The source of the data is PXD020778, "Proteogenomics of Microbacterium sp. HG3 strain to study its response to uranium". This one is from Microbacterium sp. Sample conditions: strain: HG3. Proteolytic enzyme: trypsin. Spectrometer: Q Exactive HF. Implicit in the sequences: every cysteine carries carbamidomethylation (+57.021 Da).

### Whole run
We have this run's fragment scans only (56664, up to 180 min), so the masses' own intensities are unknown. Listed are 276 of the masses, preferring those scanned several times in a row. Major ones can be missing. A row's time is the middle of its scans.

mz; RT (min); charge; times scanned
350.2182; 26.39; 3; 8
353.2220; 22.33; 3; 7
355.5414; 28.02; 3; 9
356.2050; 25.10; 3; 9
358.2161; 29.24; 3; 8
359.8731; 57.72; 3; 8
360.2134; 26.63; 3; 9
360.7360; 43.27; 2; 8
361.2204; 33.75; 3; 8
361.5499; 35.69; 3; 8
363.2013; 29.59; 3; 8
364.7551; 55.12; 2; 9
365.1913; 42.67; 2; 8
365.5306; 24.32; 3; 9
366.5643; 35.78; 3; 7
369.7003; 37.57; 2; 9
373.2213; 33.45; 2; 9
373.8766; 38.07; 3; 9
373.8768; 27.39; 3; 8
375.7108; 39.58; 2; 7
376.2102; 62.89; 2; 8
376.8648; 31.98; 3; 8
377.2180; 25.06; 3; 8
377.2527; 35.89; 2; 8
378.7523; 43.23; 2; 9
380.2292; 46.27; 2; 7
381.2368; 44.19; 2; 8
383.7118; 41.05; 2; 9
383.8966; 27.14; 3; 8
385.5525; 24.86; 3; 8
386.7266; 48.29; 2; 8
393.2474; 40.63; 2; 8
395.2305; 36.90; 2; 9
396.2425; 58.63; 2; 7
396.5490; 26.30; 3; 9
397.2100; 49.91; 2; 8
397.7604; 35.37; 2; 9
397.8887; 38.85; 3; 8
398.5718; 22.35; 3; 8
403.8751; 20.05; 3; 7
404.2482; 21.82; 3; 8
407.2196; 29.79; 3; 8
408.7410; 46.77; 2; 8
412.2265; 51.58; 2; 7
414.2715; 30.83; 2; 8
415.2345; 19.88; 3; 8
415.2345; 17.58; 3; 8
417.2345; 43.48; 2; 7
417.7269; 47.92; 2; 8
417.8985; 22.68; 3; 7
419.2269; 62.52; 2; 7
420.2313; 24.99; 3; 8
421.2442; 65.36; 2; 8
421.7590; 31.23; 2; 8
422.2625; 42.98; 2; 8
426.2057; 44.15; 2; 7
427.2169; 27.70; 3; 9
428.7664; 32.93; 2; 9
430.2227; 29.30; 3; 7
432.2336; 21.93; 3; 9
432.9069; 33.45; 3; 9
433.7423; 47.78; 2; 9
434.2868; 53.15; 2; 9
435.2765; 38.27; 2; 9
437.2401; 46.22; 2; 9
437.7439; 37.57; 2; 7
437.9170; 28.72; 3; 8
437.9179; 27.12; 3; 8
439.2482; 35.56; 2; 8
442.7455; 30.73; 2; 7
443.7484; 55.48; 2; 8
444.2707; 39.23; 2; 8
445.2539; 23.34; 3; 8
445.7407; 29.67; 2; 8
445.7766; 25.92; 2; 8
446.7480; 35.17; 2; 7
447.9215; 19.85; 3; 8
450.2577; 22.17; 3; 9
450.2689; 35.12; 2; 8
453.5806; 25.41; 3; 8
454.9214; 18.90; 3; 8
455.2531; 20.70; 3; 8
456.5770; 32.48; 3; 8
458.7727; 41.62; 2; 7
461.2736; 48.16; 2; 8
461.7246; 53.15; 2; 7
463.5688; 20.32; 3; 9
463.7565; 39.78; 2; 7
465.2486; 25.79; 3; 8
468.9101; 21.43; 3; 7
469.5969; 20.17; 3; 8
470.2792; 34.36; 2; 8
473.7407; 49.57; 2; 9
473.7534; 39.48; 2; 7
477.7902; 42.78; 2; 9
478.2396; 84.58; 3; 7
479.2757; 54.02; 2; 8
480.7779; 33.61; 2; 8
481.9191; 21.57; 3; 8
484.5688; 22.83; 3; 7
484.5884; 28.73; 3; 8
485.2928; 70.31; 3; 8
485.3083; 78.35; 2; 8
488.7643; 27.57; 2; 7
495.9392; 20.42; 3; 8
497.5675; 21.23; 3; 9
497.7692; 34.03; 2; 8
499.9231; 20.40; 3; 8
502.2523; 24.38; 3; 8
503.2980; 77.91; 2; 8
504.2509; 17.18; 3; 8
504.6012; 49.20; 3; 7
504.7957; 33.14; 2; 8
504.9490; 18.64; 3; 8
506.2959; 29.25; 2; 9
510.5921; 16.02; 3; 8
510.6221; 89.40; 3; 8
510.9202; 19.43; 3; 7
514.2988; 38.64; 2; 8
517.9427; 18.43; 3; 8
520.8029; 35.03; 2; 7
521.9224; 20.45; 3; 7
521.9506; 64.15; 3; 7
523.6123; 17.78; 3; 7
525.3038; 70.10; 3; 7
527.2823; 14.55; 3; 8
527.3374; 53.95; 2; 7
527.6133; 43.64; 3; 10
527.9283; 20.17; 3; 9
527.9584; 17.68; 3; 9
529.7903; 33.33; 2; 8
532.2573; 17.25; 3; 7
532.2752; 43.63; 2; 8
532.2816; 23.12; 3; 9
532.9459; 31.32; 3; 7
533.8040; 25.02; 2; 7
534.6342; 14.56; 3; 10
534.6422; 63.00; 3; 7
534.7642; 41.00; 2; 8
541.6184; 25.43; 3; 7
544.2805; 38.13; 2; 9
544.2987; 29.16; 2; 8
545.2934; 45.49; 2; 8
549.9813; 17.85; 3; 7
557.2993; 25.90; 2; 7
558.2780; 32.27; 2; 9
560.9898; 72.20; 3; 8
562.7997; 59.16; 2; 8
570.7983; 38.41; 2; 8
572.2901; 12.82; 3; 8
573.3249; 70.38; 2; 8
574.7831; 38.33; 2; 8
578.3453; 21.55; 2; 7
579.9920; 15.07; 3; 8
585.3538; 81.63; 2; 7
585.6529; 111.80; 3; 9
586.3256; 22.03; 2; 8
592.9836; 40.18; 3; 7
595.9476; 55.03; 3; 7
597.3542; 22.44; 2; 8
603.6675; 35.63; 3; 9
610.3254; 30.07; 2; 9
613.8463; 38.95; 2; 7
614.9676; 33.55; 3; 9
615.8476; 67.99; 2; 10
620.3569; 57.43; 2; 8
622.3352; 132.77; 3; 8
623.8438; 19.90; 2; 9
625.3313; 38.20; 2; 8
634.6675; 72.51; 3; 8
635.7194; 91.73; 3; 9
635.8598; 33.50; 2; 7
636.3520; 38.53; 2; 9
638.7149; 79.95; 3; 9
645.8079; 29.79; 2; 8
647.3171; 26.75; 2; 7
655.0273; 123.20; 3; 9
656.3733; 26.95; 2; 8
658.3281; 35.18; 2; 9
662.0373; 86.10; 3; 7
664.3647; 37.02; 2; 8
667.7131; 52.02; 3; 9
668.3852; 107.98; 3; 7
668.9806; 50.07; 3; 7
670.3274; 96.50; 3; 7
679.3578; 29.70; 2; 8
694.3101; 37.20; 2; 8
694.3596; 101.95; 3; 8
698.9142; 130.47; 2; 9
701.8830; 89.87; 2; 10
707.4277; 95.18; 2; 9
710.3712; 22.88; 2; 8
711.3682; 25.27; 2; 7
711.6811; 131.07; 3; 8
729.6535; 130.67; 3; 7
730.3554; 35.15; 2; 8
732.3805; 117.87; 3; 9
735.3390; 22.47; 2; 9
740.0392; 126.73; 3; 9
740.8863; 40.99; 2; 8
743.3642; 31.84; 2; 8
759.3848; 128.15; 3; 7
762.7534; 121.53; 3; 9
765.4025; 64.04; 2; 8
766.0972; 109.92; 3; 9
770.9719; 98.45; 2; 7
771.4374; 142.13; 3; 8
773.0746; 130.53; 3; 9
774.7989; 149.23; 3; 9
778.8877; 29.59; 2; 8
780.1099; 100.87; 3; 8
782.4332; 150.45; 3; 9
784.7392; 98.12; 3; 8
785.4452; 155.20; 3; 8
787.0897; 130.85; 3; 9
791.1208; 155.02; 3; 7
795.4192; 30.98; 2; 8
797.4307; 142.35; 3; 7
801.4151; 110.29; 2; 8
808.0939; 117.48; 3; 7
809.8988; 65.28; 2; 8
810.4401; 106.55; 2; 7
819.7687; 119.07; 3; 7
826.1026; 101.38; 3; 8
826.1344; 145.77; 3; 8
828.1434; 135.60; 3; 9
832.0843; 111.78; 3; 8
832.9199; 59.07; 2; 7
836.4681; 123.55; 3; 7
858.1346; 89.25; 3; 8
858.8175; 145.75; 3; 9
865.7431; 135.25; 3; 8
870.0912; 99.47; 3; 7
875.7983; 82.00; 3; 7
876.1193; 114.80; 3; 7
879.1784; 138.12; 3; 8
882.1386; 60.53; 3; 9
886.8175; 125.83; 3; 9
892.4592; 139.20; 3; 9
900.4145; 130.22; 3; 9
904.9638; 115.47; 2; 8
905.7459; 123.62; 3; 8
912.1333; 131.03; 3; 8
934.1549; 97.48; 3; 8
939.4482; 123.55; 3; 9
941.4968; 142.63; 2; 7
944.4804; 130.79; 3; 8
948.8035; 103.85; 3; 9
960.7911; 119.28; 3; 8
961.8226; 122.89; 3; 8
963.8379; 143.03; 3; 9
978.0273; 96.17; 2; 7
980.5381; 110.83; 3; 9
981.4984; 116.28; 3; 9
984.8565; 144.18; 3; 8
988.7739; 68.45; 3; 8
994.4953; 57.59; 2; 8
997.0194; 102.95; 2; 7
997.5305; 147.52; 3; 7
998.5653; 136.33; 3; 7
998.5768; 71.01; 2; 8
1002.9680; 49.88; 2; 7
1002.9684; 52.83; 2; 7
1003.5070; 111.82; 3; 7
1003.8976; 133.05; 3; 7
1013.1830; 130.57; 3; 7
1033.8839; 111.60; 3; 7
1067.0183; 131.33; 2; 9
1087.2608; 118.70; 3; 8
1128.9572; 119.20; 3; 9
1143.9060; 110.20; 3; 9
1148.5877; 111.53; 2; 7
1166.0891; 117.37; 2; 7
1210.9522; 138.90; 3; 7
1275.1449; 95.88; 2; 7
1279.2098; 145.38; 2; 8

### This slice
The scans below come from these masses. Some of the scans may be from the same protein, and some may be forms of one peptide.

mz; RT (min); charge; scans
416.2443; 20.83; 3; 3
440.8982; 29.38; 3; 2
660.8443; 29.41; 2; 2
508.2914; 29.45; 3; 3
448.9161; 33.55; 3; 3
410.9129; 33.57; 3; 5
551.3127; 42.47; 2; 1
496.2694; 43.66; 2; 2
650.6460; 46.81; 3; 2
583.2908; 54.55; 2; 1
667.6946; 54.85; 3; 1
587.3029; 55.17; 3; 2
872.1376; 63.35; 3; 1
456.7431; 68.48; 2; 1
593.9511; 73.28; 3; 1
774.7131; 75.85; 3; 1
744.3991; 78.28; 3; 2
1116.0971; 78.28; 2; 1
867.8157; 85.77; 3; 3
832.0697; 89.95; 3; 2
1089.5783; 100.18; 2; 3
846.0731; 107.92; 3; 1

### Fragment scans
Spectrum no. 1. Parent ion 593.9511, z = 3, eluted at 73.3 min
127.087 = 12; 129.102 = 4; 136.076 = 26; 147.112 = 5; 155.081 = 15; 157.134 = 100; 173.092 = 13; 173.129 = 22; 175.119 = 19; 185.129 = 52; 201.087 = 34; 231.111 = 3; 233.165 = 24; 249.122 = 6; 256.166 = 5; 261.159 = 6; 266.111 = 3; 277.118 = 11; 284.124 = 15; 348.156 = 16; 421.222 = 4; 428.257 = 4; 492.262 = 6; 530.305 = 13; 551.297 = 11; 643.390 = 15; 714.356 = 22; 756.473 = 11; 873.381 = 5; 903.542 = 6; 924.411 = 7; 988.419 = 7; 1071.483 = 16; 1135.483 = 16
Peptide: ALAEFLFDDEHAM[+15.9949]VR
P(correct): 0.99
Source protein: AAA domain-containing protein (F6W70_00990, A0AAD3ZYJ2, Microbacterium maritypicum)
Fragment assignments: {"a2": 157.13, "y1": 175.12, "b2": 185.13, "b3": 256.17, "internal AEF": 348.16, "y3": 421.22, "y4": 492.26, "y7": 873.38, "y8-CH4SO": 924.41, "y8": 988.42, "y9-CH4SO": 1071.48, "y9": 1135.48}

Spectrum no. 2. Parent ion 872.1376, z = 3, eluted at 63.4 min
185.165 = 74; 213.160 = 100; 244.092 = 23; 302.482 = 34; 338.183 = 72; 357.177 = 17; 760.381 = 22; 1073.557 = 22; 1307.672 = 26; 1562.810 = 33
Peptide: IVINETTPLAPGTPHSLILHGDYR
P(correct): 0.90
Source protein: Glycosyltransferase 2-like domain-containing protein (MLI01_16540, A0A4Y4B7K1, Microbacterium maritypicum)
Fragment assignments: {"a2": 185.17, "b2": 213.16, "internal NE": 244.09, "y2": 338.18, "internal INE": 357.18, "y6": 760.38, "y9": 1073.56, "y11": 1307.67, "y14": 1562.81}

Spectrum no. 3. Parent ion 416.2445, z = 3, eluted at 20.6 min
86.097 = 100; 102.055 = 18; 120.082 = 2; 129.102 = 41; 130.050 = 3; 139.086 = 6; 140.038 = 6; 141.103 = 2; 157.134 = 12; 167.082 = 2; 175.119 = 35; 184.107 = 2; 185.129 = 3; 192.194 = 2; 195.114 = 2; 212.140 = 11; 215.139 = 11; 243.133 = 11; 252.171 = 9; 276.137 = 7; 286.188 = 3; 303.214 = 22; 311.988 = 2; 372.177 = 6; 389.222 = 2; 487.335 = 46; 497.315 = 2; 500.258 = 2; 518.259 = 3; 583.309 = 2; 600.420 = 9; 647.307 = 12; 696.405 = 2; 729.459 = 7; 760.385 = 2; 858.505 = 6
Peptide: M[+15.9949]KLEELALKR
P(correct): 0.99
Source protein: AAA domain-containing protein (F6W70_00990, A0AAD3ZYJ2, Microbacterium maritypicum)
Fragment assignments: {"imm. L/I": 86.10, "imm. E": 102.06, "internal LA-CO": 157.13, "y1": 175.12, "internal LA": 185.13, "b3²⁺": 195.11, "b2-CH4SO": 212.14, "internal LE-CO": 215.14, "internal LE": 243.13, "b2": 276.14, "y2-NH3": 286.19, "y2": 303.21, "internal LEE": 372.18, "b3": 389.22, "y4": 487.34, "b4-H2O": 500.26, "b4": 518.26, "b5-CH4SO": 583.31, "y5": 600.42, "b5": 647.31, "y6": 729.46, "b6": 760.39, "y7": 858.51}

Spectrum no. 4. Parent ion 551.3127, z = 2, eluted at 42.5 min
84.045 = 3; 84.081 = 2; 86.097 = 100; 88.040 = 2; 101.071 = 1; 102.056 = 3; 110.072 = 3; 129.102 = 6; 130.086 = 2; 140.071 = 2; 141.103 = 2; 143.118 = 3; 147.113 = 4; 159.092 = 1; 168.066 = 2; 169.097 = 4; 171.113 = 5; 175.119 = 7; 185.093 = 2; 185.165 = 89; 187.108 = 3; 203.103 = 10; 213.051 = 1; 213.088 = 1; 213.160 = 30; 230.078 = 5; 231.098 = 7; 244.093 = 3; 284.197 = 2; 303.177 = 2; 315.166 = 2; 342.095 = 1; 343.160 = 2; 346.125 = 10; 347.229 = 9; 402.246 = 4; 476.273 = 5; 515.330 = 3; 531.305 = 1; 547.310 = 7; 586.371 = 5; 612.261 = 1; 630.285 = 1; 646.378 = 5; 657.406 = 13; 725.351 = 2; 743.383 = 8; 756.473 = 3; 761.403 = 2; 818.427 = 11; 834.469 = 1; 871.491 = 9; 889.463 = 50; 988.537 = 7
Peptide: IVAGDVAESLK
P(correct): 0.99
Source protein: AAA domain-containing protein (F6W70_00990, A0AAD3ZYJ2, Microbacterium maritypicum)
Fragment assignments: {"imm. E-H2O": 84.05, "imm. K-NH3": 84.08, "imm. L/I": 86.10, "imm. D": 88.04, "imm. E": 102.06, "y1-H2O": 129.10, "y1-NH3": 130.09, "internal VA-CO": 143.12, "y1": 147.11, "internal VA": 171.11, "a2": 185.17, "b2": 213.16, "internal AGD": 244.09, "b3": 284.20, "internal VAGD": 343.16, "y3": 347.23, "y4": 476.27, "y5": 547.31, "y6": 646.38, "y7": 761.40, "y8": 818.43, "y9": 889.46, "y10": 988.54}
Probably mixed in: TEDVAALVQR, 2+, precursor 551.30. Ions: y1 175.12, b2 231.10, y2 303.18, b3 346.13, y3 402.25, y4 515.33, y5 586.37, y6 657.41, y7 756.47

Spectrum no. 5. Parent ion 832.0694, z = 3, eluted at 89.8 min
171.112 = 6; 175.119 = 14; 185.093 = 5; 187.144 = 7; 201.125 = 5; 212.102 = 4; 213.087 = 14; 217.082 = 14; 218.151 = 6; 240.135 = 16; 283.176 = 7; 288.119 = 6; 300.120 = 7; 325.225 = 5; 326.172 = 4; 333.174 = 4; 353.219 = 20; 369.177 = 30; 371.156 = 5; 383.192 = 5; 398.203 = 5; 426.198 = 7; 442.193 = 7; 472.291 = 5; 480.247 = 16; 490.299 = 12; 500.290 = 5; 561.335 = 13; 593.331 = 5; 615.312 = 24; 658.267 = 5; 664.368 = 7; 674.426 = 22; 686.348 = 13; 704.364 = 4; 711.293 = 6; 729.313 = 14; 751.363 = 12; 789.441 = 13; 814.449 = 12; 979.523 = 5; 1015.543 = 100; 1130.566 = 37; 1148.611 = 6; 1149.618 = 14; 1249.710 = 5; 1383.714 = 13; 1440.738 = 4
Peptide: TDAPSDAAPDLGPGVDPEDLATTLR
P(correct): 0.99
Fragment assignments: {"internal LG": 171.11, "y1": 175.12, "internal PS": 185.09, "internal GPG": 212.10, "internal PD": 213.09, "b2": 217.08, "internal AAP": 240.14, "b3": 288.12, "internal PSD": 300.12, "internal PDL": 326.17, "internal PGVD": 369.18, "internal DAPS": 371.16, "internal PDLG": 383.19, "internal PSDAA": 442.19, "y4-H2O": 472.29, "internal PDLGP": 480.25, "y4": 490.30, "y5": 561.34, "b7": 658.27, "y6": 674.43, "b8-H2O": 711.29, "b8": 729.31, "y7": 789.44, "y9": 1015.54, "y10": 1130.57, "y13": 1383.71, "y14": 1440.74}

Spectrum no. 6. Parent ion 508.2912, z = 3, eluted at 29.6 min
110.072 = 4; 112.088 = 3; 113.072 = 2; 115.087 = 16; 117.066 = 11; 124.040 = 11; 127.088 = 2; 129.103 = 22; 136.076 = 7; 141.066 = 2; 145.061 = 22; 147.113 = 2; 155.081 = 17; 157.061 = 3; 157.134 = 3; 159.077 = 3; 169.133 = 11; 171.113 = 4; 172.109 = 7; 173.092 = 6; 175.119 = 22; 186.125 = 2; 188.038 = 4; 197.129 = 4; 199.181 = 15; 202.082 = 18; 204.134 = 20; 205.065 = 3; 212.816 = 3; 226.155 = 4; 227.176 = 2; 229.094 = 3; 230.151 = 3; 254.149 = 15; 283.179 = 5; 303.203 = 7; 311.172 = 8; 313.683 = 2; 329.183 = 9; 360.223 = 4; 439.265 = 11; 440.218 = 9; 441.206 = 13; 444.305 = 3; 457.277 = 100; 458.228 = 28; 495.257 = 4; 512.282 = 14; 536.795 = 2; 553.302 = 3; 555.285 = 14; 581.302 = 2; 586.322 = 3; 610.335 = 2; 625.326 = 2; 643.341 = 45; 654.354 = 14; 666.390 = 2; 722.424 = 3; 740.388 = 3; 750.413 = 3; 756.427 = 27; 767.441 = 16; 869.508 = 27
Peptide: TKNNPVLIGEPGVGK
P(correct): 0.99
Source protein: AAA domain-containing protein (F6W70_00990, A0AAD3ZYJ2, Microbacterium maritypicum)
Fragment assignments: {"internal PG-CO": 127.09, "y1-H2O": 129.10, "y1": 147.11, "internal PG": 155.08, "internal PV-CO": 169.13, "internal IG": 171.11, "y2-H2O": 186.13, "internal PV": 197.13, "internal LI-CO": 199.18, "y2": 204.13, "internal LI": 227.18, "internal NN": 229.09, "b2": 230.15, "internal PGV": 254.15, "y3": 303.20, "internal NPV": 311.17, "y4": 360.22, "b4-H2O": 440.22, "b4-NH3": 441.21, "y5": 457.28, "b4": 458.23, "b5": 555.29, "y6": 586.32, "y7-H2O": 625.33, "y7": 643.34, "b6": 654.35, "b7-NH3": 750.41, "y8": 756.43, "b7": 767.44, "y9": 869.51}

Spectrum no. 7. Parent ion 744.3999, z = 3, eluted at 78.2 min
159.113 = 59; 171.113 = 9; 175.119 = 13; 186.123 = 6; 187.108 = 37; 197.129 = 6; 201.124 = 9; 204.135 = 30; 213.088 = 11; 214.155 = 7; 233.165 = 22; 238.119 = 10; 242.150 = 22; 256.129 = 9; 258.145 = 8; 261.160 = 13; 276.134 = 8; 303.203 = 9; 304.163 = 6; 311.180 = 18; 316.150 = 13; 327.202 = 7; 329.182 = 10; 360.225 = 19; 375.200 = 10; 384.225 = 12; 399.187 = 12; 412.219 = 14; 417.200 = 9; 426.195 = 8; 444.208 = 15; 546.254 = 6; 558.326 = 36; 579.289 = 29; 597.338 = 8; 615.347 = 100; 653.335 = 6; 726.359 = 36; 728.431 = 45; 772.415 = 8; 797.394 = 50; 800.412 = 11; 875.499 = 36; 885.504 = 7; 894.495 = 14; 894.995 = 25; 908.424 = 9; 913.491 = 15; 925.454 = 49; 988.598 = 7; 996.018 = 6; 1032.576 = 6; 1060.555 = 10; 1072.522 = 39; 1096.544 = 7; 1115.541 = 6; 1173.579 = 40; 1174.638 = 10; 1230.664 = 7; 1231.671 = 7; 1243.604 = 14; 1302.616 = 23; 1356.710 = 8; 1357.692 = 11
Peptide: AGISDPGRPTGSFLFLGPTGVGK
P(correct): 0.99
Source protein: AAA domain-containing protein (F6W70_00990, A0AAD3ZYJ2, Microbacterium maritypicum)
Fragment assignments: {"y2-H2O": 186.12, "y2-NH3": 187.11, "y2": 204.14, "a3": 214.16, "internal PTG-H2O": 238.12, "b3": 242.15, "internal PTG": 256.13, "internal GIS": 258.15, "y3": 303.20, "internal PGR": 311.18, "internal ISD": 316.15, "b4": 329.18, "y4": 360.23, "internal PTGVG": 412.22, "b5-H2O": 426.20, "b5": 444.21, "y6": 558.33, "y7-H2O": 597.34, "y7": 615.35, "y8": 728.43, "b16-NH3²⁺": 800.41, "y9": 875.50, "y18²⁺": 894.50, "y18²⁺ 13C": 895.00, "b12": 1096.54, "b13": 1243.60}

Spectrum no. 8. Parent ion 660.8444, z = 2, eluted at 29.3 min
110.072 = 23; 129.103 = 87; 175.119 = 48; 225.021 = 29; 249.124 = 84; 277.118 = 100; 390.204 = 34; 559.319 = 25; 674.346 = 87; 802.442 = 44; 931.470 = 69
Peptide: EFIEKDAALER
P(correct): 0.99
Source protein: AAA domain-containing protein (F6W70_00990, A0AAD3ZYJ2, Microbacterium maritypicum)
Fragment assignments: {"y1": 175.12, "a2": 249.12, "b2": 277.12, "b3": 390.20, "y5": 559.32, "y6": 674.35, "y7": 802.44}

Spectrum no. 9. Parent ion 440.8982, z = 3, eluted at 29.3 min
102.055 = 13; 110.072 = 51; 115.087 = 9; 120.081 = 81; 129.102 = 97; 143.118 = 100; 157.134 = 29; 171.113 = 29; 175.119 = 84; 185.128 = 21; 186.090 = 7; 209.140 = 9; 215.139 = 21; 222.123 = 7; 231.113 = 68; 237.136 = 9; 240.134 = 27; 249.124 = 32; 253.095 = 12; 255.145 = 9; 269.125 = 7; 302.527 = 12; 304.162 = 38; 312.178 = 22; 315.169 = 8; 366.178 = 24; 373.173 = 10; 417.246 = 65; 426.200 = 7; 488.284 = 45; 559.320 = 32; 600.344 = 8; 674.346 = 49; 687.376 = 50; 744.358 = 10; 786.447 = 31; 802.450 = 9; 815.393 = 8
Same neutral mass as scan 8, at another charge and at about the same time. The peaks in common include that scan's y1, y5, y6 and y7.
Peptide: EFIEKDAALER
P(correct): 0.99
Source protein: AAA domain-containing protein (F6W70_00990, A0AAD3ZYJ2, Microbacterium maritypicum)
Fragment assignments: {"a1": 102.06, "imm. F": 120.08, "internal AL-CO": 157.13, "y1": 175.12, "internal AL": 185.13, "a2": 249.12, "y2": 304.16, "b5-H2O²⁺": 315.17, "b6-NH3²⁺": 373.17, "y3": 417.25, "y4": 488.28, "y5": 559.32, "y6": 674.35, "b6-H2O": 744.36, "y7": 802.45, "b7-H2O": 815.39}

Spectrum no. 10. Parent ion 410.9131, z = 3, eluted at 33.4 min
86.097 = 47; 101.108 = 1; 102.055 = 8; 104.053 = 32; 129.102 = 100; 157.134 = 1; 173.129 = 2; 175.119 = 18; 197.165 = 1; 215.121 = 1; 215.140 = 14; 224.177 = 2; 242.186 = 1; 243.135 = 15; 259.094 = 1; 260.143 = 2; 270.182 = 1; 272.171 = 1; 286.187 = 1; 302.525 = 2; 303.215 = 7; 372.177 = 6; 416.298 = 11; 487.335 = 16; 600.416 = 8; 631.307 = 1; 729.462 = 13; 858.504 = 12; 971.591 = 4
Compared with scan 3, the neutral mass is about 15.99 Da lighter. Shared peaks include scan 3's y1, y2, y4, y5, y6 and y7. Shifted by that mass: scan 3's b2 to 260.14, b5 to 631.31.
Peptide: MKLEELALKR
P(correct): 0.98
Source protein: AAA domain-containing protein (F6W70_00990, A0AAD3ZYJ2, Microbacterium maritypicum)
Fragment assignments: {"imm. L/I": 86.10, "imm. K": 101.11, "imm. E": 102.06, "imm. M": 104.05, "y1": 175.12, "internal LE-CO": 215.14, "internal KL": 242.19, "internal LE": 243.14, "internal EE": 259.09, "b2": 260.14, "y2-NH3": 286.19, "y2": 303.22, "internal LEE": 372.18, "y3": 416.30, "y4": 487.34, "y5": 600.42, "b5": 631.31, "y6": 729.46, "y7": 858.50, "y8": 971.59}

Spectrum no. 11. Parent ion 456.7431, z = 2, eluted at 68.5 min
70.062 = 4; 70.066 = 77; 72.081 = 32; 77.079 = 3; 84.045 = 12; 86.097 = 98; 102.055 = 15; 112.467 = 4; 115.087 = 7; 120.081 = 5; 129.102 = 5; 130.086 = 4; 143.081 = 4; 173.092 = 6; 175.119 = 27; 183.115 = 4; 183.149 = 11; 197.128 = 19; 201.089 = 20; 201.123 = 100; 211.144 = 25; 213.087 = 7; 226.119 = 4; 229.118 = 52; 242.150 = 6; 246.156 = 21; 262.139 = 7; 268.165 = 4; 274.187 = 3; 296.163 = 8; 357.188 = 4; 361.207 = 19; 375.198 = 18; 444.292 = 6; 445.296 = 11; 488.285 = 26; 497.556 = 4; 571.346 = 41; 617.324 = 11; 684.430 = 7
Peptide: [-17.0265]-QLAELEAR
P(correct): 0.99
Source protein: AAA domain-containing protein (F6W70_00990, A0AAD3ZYJ2, Microbacterium maritypicum)
Fragment assignments: {"a1": 84.05, "imm. L/I": 86.10, "imm. E": 102.06, "y1": 175.12, "a2": 197.13, "y2": 246.16, "a3": 268.17, "b3": 296.16, "y3-H2O": 357.19, "y3": 375.20, "y4": 488.29, "y5": 617.32}

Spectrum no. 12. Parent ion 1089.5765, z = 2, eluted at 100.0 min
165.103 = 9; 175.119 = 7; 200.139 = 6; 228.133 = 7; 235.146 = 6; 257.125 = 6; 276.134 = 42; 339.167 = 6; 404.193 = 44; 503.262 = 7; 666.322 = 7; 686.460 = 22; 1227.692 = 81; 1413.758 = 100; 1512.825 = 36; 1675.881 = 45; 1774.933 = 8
Peptide: FQQVYVGEPTVEDTIAILR
P(correct): 0.90
Source protein: AAA domain-containing protein (F6W70_00990, A0AAD3ZYJ2, Microbacterium maritypicum)
Fragment assignments: {"y1": 175.12, "internal QV-CO": 200.14, "internal QV": 228.13, "internal QQ": 257.13, "b2": 276.13, "b3": 404.19, "b4": 503.26, "b5": 666.32, "y6": 686.46, "y11": 1227.69, "y13": 1413.76, "y14": 1512.83, "y15": 1675.88, "y16": 1774.93}

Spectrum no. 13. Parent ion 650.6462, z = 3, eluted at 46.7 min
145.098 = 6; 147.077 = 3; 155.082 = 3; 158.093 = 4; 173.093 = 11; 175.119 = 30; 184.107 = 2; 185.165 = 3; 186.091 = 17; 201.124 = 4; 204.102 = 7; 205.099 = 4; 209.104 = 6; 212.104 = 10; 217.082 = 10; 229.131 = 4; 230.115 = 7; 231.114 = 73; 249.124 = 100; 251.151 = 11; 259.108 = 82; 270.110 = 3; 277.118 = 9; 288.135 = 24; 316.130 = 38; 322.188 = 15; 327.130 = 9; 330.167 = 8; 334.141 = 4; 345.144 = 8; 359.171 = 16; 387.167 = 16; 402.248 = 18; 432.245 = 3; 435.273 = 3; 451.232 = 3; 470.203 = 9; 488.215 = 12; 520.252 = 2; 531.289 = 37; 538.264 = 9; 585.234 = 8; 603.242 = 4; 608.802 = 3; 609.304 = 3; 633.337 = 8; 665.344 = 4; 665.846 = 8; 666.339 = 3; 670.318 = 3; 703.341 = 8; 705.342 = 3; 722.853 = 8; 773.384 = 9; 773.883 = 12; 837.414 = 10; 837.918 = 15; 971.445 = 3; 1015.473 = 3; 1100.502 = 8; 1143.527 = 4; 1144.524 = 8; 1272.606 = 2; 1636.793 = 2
Peptide: EFGATDIVEERGDEGVAR
P(correct): 0.99
Fragment assignments: {"internal AT-CO": 145.10, "internal AT-H2O": 155.08, "y1-NH3": 158.09, "internal AT": 173.09, "y1": 175.12, "internal FG": 205.10, "internal GAT-H2O": 212.10, "internal TD": 217.08, "y2-NH3": 229.13, "internal GAT": 230.12, "a2": 249.12, "b2-H2O": 259.11, "b2": 277.12, "b3-H2O": 316.13, "internal TDI": 330.17, "b3": 334.14, "internal GATD": 345.14, "b4-H2O": 387.17, "y4": 402.25, "b5-H2O": 488.22, "y5": 531.29, "b6-H2O": 603.24, "y11²⁺": 608.80, "y11²⁺ 13C": 609.30, "y12²⁺": 665.34, "y7": 703.34, "y13²⁺": 722.85, "y14²⁺": 773.38, "y14²⁺ 13C": 773.88, "y16²⁺": 837.41, "y16²⁺ 13C": 837.92, "y10-NH3": 1100.50}

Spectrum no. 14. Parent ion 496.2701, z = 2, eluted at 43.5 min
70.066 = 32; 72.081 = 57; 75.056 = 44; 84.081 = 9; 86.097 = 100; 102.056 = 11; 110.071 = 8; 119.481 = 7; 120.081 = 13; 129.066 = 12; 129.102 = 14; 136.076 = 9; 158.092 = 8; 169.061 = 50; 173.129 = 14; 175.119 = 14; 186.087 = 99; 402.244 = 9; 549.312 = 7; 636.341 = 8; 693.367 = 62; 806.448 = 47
Peptide: GQLGSFGGIR
P(correct): 0.99
Source protein: Glycosyltransferase 2-like domain-containing protein (MLI01_16540, A0A4Y4B7K1, Microbacterium maritypicum)
Fragment assignments: {"imm. L/I": 86.10, "imm. F": 120.08, "a2": 158.09, "b2-NH3": 169.06, "y1": 175.12, "b2": 186.09, "y4": 402.24, "y5": 549.31, "y6": 636.34, "y7": 693.37, "y8": 806.45}

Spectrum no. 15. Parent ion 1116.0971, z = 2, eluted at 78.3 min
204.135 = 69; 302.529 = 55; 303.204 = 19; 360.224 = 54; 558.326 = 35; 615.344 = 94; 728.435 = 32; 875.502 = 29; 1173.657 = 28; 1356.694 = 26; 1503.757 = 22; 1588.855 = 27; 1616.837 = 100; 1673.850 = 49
Same neutral mass as scan 7, in a different charge state and at about the same time. Shared peaks include scan 7's y2, y3, y4, y6, y7, y8 and y9.
Peptide: AGISDPGRPTGSFLFLGPTGVGK
P(correct): 0.90
Source protein: AAA domain-containing protein (F6W70_00990, A0AAD3ZYJ2, Microbacterium maritypicum)
Fragment assignments: {"y2": 204.14, "y3": 303.20, "y4": 360.22, "y6": 558.33, "y7": 615.34, "y8": 728.44, "y9": 875.50, "b14": 1356.69, "b15": 1503.76, "a16": 1588.86, "b16": 1616.84, "b17": 1673.85}

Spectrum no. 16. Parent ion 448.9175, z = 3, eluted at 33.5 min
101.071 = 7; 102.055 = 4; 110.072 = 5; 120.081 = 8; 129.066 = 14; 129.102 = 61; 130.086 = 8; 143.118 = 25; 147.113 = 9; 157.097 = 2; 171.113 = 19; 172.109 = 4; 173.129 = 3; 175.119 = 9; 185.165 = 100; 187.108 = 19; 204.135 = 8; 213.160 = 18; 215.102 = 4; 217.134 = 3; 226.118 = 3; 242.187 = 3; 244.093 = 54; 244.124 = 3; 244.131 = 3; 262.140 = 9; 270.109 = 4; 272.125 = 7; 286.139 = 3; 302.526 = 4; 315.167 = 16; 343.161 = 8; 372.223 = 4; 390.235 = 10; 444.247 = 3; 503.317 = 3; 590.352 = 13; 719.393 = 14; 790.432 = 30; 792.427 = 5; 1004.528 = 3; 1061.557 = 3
Compared with scan 4, this peptide measures about 243.12 Da heavier. Shared peaks include scan 4's b2 and y1. Shifted by that mass: that scan's y3 to 590.35 (y5 here), y4 to 719.39 (y6 here), y5 to 790.43 (y7 here), y7 to 1004.53 (y9 here), y8 to 1061.56 (y10 here).
Peptide: IVAGDVAESLKDK
P(correct): 0.99
Source protein: AAA domain-containing protein (F6W70_00990, A0AAD3ZYJ2, Microbacterium maritypicum)
Fragment assignments: {"internal AG-CO": 101.07, "imm. E": 102.06, "internal AG": 129.07, "y1-H2O": 129.10, "y1-NH3": 130.09, "internal VA-CO": 143.12, "y1": 147.11, "internal VA": 171.11, "a2": 185.17, "y3-NH3²⁺": 187.11, "b2": 213.16, "internal DV": 215.10, "internal LK": 242.19, "internal AGD": 244.09, "y2-H2O": 244.13, "y2": 262.14, "internal GDV": 272.13, "internal DVA": 286.14, "internal VAGD": 343.16, "y3-H2O": 372.22, "y3": 390.24, "internal SLKD": 444.25, "y4": 503.32, "y5": 590.35, "y6": 719.39, "y7": 790.43, "y9": 1004.53, "y10": 1061.56}

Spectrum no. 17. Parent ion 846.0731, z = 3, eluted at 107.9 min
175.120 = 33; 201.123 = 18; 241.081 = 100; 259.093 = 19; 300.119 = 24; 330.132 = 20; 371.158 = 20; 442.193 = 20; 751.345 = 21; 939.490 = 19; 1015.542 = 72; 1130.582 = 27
Relative to scan 5, this peptide measures about 42.01 Da heavier. Recurring here: scan 5's y1, y9 and y10. Shifted by that mass: that scan's b2 to 259.09, b3 to 330.13.
Peptide: [+42.0106]-TDAPSDAAPDLGPGVDPEDLATTLR
P(correct): 0.60
Fragment assignments: {"y1": 175.12, "b2-H2O": 241.08, "b2": 259.09, "internal PSD": 300.12, "b3": 330.13, "internal DAPS": 371.16, "internal PSDAA": 442.19, "y9": 1015.54, "y10": 1130.58}

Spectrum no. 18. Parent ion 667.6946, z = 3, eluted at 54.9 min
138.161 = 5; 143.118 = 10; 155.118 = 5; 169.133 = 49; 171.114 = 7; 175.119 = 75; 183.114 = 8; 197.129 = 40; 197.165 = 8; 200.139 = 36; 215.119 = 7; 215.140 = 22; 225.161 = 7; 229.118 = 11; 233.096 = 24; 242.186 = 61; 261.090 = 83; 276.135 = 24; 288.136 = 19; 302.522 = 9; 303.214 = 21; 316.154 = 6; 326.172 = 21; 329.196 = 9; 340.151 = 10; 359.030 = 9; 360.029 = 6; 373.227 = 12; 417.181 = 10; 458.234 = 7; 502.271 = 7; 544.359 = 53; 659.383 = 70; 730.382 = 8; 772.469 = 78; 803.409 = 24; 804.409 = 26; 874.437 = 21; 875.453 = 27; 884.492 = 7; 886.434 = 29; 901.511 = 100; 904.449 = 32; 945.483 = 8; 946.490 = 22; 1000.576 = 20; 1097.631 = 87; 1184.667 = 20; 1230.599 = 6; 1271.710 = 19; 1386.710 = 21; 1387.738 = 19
Peptide: LKMEIDSSPVEIDQLKR
P(correct): 0.99
Source protein: AAA domain-containing protein (F6W70_00990, A0AAD3ZYJ2, Microbacterium maritypicum)
Fragment assignments: {"internal PV-CO": 169.13, "y1": 175.12, "internal PV": 197.13, "y3-NH3²⁺": 200.14, "b2-NH3": 225.16, "internal ID": 229.12, "internal ME-CO": 233.10, "b2": 242.19, "internal ME": 261.09, "y2": 303.21, "internal PVE": 326.17, "b3": 373.23, "b4": 502.27, "y4": 544.36, "y5": 659.38, "b6": 730.38, "y6": 772.47, "y7-NH3": 884.49, "b8-H2O": 886.43, "y7": 901.51, "b8": 904.45, "y8": 1000.58, "y9": 1097.63, "y10": 1184.67, "y11": 1271.71, "y12": 1386.71}

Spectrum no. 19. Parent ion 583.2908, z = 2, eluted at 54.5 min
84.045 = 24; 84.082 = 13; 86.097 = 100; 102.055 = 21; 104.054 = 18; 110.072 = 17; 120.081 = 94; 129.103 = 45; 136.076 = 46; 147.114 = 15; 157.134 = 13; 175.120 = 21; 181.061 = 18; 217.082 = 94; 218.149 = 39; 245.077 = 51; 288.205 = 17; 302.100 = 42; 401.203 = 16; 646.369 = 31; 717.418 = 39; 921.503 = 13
Peptide: DEGFATDIVAK
P(correct): 0.99
Fragment assignments: {"imm. E-H2O": 84.05, "imm. K-NH3": 84.08, "imm. L/I": 86.10, "imm. E": 102.06, "imm. F": 120.08, "y1-H2O": 129.10, "y1": 147.11, "a2": 217.08, "y2": 218.15, "b2": 245.08, "b3": 302.10, "internal ATDI": 401.20, "y6": 646.37, "y7": 717.42, "y9": 921.50}

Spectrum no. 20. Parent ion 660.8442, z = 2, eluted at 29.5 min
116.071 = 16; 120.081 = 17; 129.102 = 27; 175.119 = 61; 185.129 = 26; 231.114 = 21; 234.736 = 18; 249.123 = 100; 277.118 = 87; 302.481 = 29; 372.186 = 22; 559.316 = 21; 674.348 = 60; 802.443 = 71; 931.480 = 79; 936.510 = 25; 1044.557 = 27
The same precursor as scan 8 and at about the same time. Shared peaks include that scan's b2, y1, y5, y6 and y7.
Peptide: EFIEKDAALER
P(correct): 0.99
Source protein: AAA domain-containing protein (F6W70_00990, A0AAD3ZYJ2, Microbacterium maritypicum)
Fragment assignments: {"imm. F": 120.08, "y1": 175.12, "internal AL": 185.13, "a2": 249.12, "b2": 277.12, "b3-H2O": 372.19, "y5": 559.32, "y6": 674.35, "y7": 802.44, "y8": 931.48, "y9": 1044.56}

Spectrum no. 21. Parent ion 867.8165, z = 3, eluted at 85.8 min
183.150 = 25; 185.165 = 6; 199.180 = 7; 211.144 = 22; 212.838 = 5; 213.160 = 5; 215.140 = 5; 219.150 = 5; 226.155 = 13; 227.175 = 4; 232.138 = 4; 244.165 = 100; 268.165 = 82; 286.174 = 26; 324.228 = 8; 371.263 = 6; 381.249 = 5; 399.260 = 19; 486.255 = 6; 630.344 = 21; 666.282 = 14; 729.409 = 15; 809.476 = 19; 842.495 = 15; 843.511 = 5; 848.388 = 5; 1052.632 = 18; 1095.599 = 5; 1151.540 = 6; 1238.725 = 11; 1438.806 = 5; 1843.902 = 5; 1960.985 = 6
Peptide: no peptide assigned

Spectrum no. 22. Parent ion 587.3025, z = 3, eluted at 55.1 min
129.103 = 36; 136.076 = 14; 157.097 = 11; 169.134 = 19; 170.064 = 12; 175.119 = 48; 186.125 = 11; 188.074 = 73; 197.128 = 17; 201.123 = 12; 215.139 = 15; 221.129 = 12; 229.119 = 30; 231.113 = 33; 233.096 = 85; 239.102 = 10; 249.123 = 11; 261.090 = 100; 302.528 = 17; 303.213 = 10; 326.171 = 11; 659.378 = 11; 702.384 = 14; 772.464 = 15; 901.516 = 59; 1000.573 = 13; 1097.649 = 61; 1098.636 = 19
Relative to scan 18, the neutral mass is about 241.18 Da lighter. The peaks in common include that scan's y1, y2, y5, y6, y7, y8 and y9. Shifted by that mass: that scan's b4 to 261.09 (b2 here).
Peptide: MEIDSSPVEIDQLKR
P(correct): 0.99
Source protein: AAA domain-containing protein (F6W70_00990, A0AAD3ZYJ2, Microbacterium maritypicum)
Fragment assignments: {"internal PV-CO": 169.13, "y1": 175.12, "internal PV": 197.13, "internal ID-CO": 201.12, "internal ID": 229.12, "a2": 233.10, "b2": 261.09, "y2": 303.21, "internal PVE": 326.17, "y5": 659.38, "y6": 772.46, "y7": 901.52, "y8": 1000.57, "y9": 1097.65}

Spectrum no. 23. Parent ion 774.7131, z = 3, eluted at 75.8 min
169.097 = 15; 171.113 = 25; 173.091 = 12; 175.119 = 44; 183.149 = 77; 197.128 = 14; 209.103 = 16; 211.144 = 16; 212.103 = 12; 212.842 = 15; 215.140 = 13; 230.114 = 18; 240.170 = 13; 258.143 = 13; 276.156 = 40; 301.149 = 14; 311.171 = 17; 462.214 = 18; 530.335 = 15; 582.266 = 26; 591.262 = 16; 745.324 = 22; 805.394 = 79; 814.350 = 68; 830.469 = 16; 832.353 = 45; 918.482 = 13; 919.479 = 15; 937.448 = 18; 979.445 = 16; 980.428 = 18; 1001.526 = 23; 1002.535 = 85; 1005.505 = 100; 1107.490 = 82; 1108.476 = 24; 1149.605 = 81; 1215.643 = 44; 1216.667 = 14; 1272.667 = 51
Peptide: HATSQGYSFAGPLSITLEADEK
P(correct): 0.99
Fragment assignments: {"internal AT": 173.09, "internal PL-CO": 183.15, "internal IT-H2O": 197.13, "b2": 209.10, "internal PL": 211.14, "internal IT": 215.14, "y2-H2O": 258.14, "y2": 276.16, "y4": 462.21, "b6": 582.27, "y5": 591.26, "b7": 745.32, "y7": 805.39, "b8-H2O": 814.35, "b8": 832.35, "y8": 918.48, "b9": 979.45, "y9": 1005.51, "b11": 1107.49, "y11": 1215.64, "y12": 1272.67}

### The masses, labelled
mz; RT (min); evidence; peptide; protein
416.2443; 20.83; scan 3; M[+15.9949]KLEELALKR; AAA domain-containing protein (A0AAD3ZYJ2)
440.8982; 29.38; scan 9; EFIEKDAALER; AAA domain-containing protein (A0AAD3ZYJ2)
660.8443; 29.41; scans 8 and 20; EFIEKDAALER; AAA domain-containing protein (A0AAD3ZYJ2)
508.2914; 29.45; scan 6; TKNNPVLIGEPGVGK; AAA domain-containing protein (A0AAD3ZYJ2)
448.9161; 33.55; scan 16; IVAGDVAESLKDK; AAA domain-containing protein (A0AAD3ZYJ2)
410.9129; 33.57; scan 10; MKLEELALKR; AAA domain-containing protein (A0AAD3ZYJ2)
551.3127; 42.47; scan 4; IVAGDVAESLK; AAA domain-containing protein (A0AAD3ZYJ2)
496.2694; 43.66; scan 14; GQLGSFGGIR; Glycosyltransferase 2-like domain-containing protein (A0A4Y4B7K1)
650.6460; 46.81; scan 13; EFGATDIVEERGDEGVAR; -
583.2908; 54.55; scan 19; DEGFATDIVAK; -
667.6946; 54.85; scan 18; LKMEIDSSPVEIDQLKR; AAA domain-containing protein (A0AAD3ZYJ2)
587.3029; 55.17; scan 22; MEIDSSPVEIDQLKR; AAA domain-containing protein (A0AAD3ZYJ2)
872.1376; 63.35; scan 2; IVINETTPLAPGTPHSLILHGDYR; Glycosyltransferase 2-like domain-containing protein (A0A4Y4B7K1)
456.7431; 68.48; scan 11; [-17.0265]-QLAELEAR; AAA domain-containing protein (A0AAD3ZYJ2)
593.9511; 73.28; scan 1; ALAEFLFDDEHAM[+15.9949]VR; AAA domain-containing protein (A0AAD3ZYJ2)
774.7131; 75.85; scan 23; HATSQGYSFAGPLSITLEADEK; -
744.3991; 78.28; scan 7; AGISDPGRPTGSFLFLGPTGVGK; AAA domain-containing protein (A0AAD3ZYJ2)
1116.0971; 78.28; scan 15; AGISDPGRPTGSFLFLGPTGVGK; AAA domain-containing protein (A0AAD3ZYJ2)
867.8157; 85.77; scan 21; no label; -
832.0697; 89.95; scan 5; TDAPSDAAPDLGPGVDPEDLATTLR; -
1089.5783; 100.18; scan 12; FQQVYVGEPTVEDTIAILR; AAA domain-containing protein (A0AAD3ZYJ2)
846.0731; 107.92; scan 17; [+42.0106]-TDAPSDAAPDLGPGVDPEDLATTLR (uncertain); -

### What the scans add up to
- Scans 1, 3, 4, 6, 7, 8, 9, 10, 11, 12, 15, 16, 18, 20 and 22: 11 peptides of AAA domain-containing protein (F6W70_00990, A0AAD3ZYJ2, Microbacterium maritypicum). These scans cover residues 54-68, 79-91, 177-187, 189-207, 257-273, 278-287, 310-317, 448-470 and 476-490 of its 735 residues.
- Scans 2 and 14: 2 peptides of Glycosyltransferase 2-like domain-containing protein (MLI01_16540, A0A4Y4B7K1, Microbacterium maritypicum). These scans cover residues 453-476 and 490-499 of its 670 residues.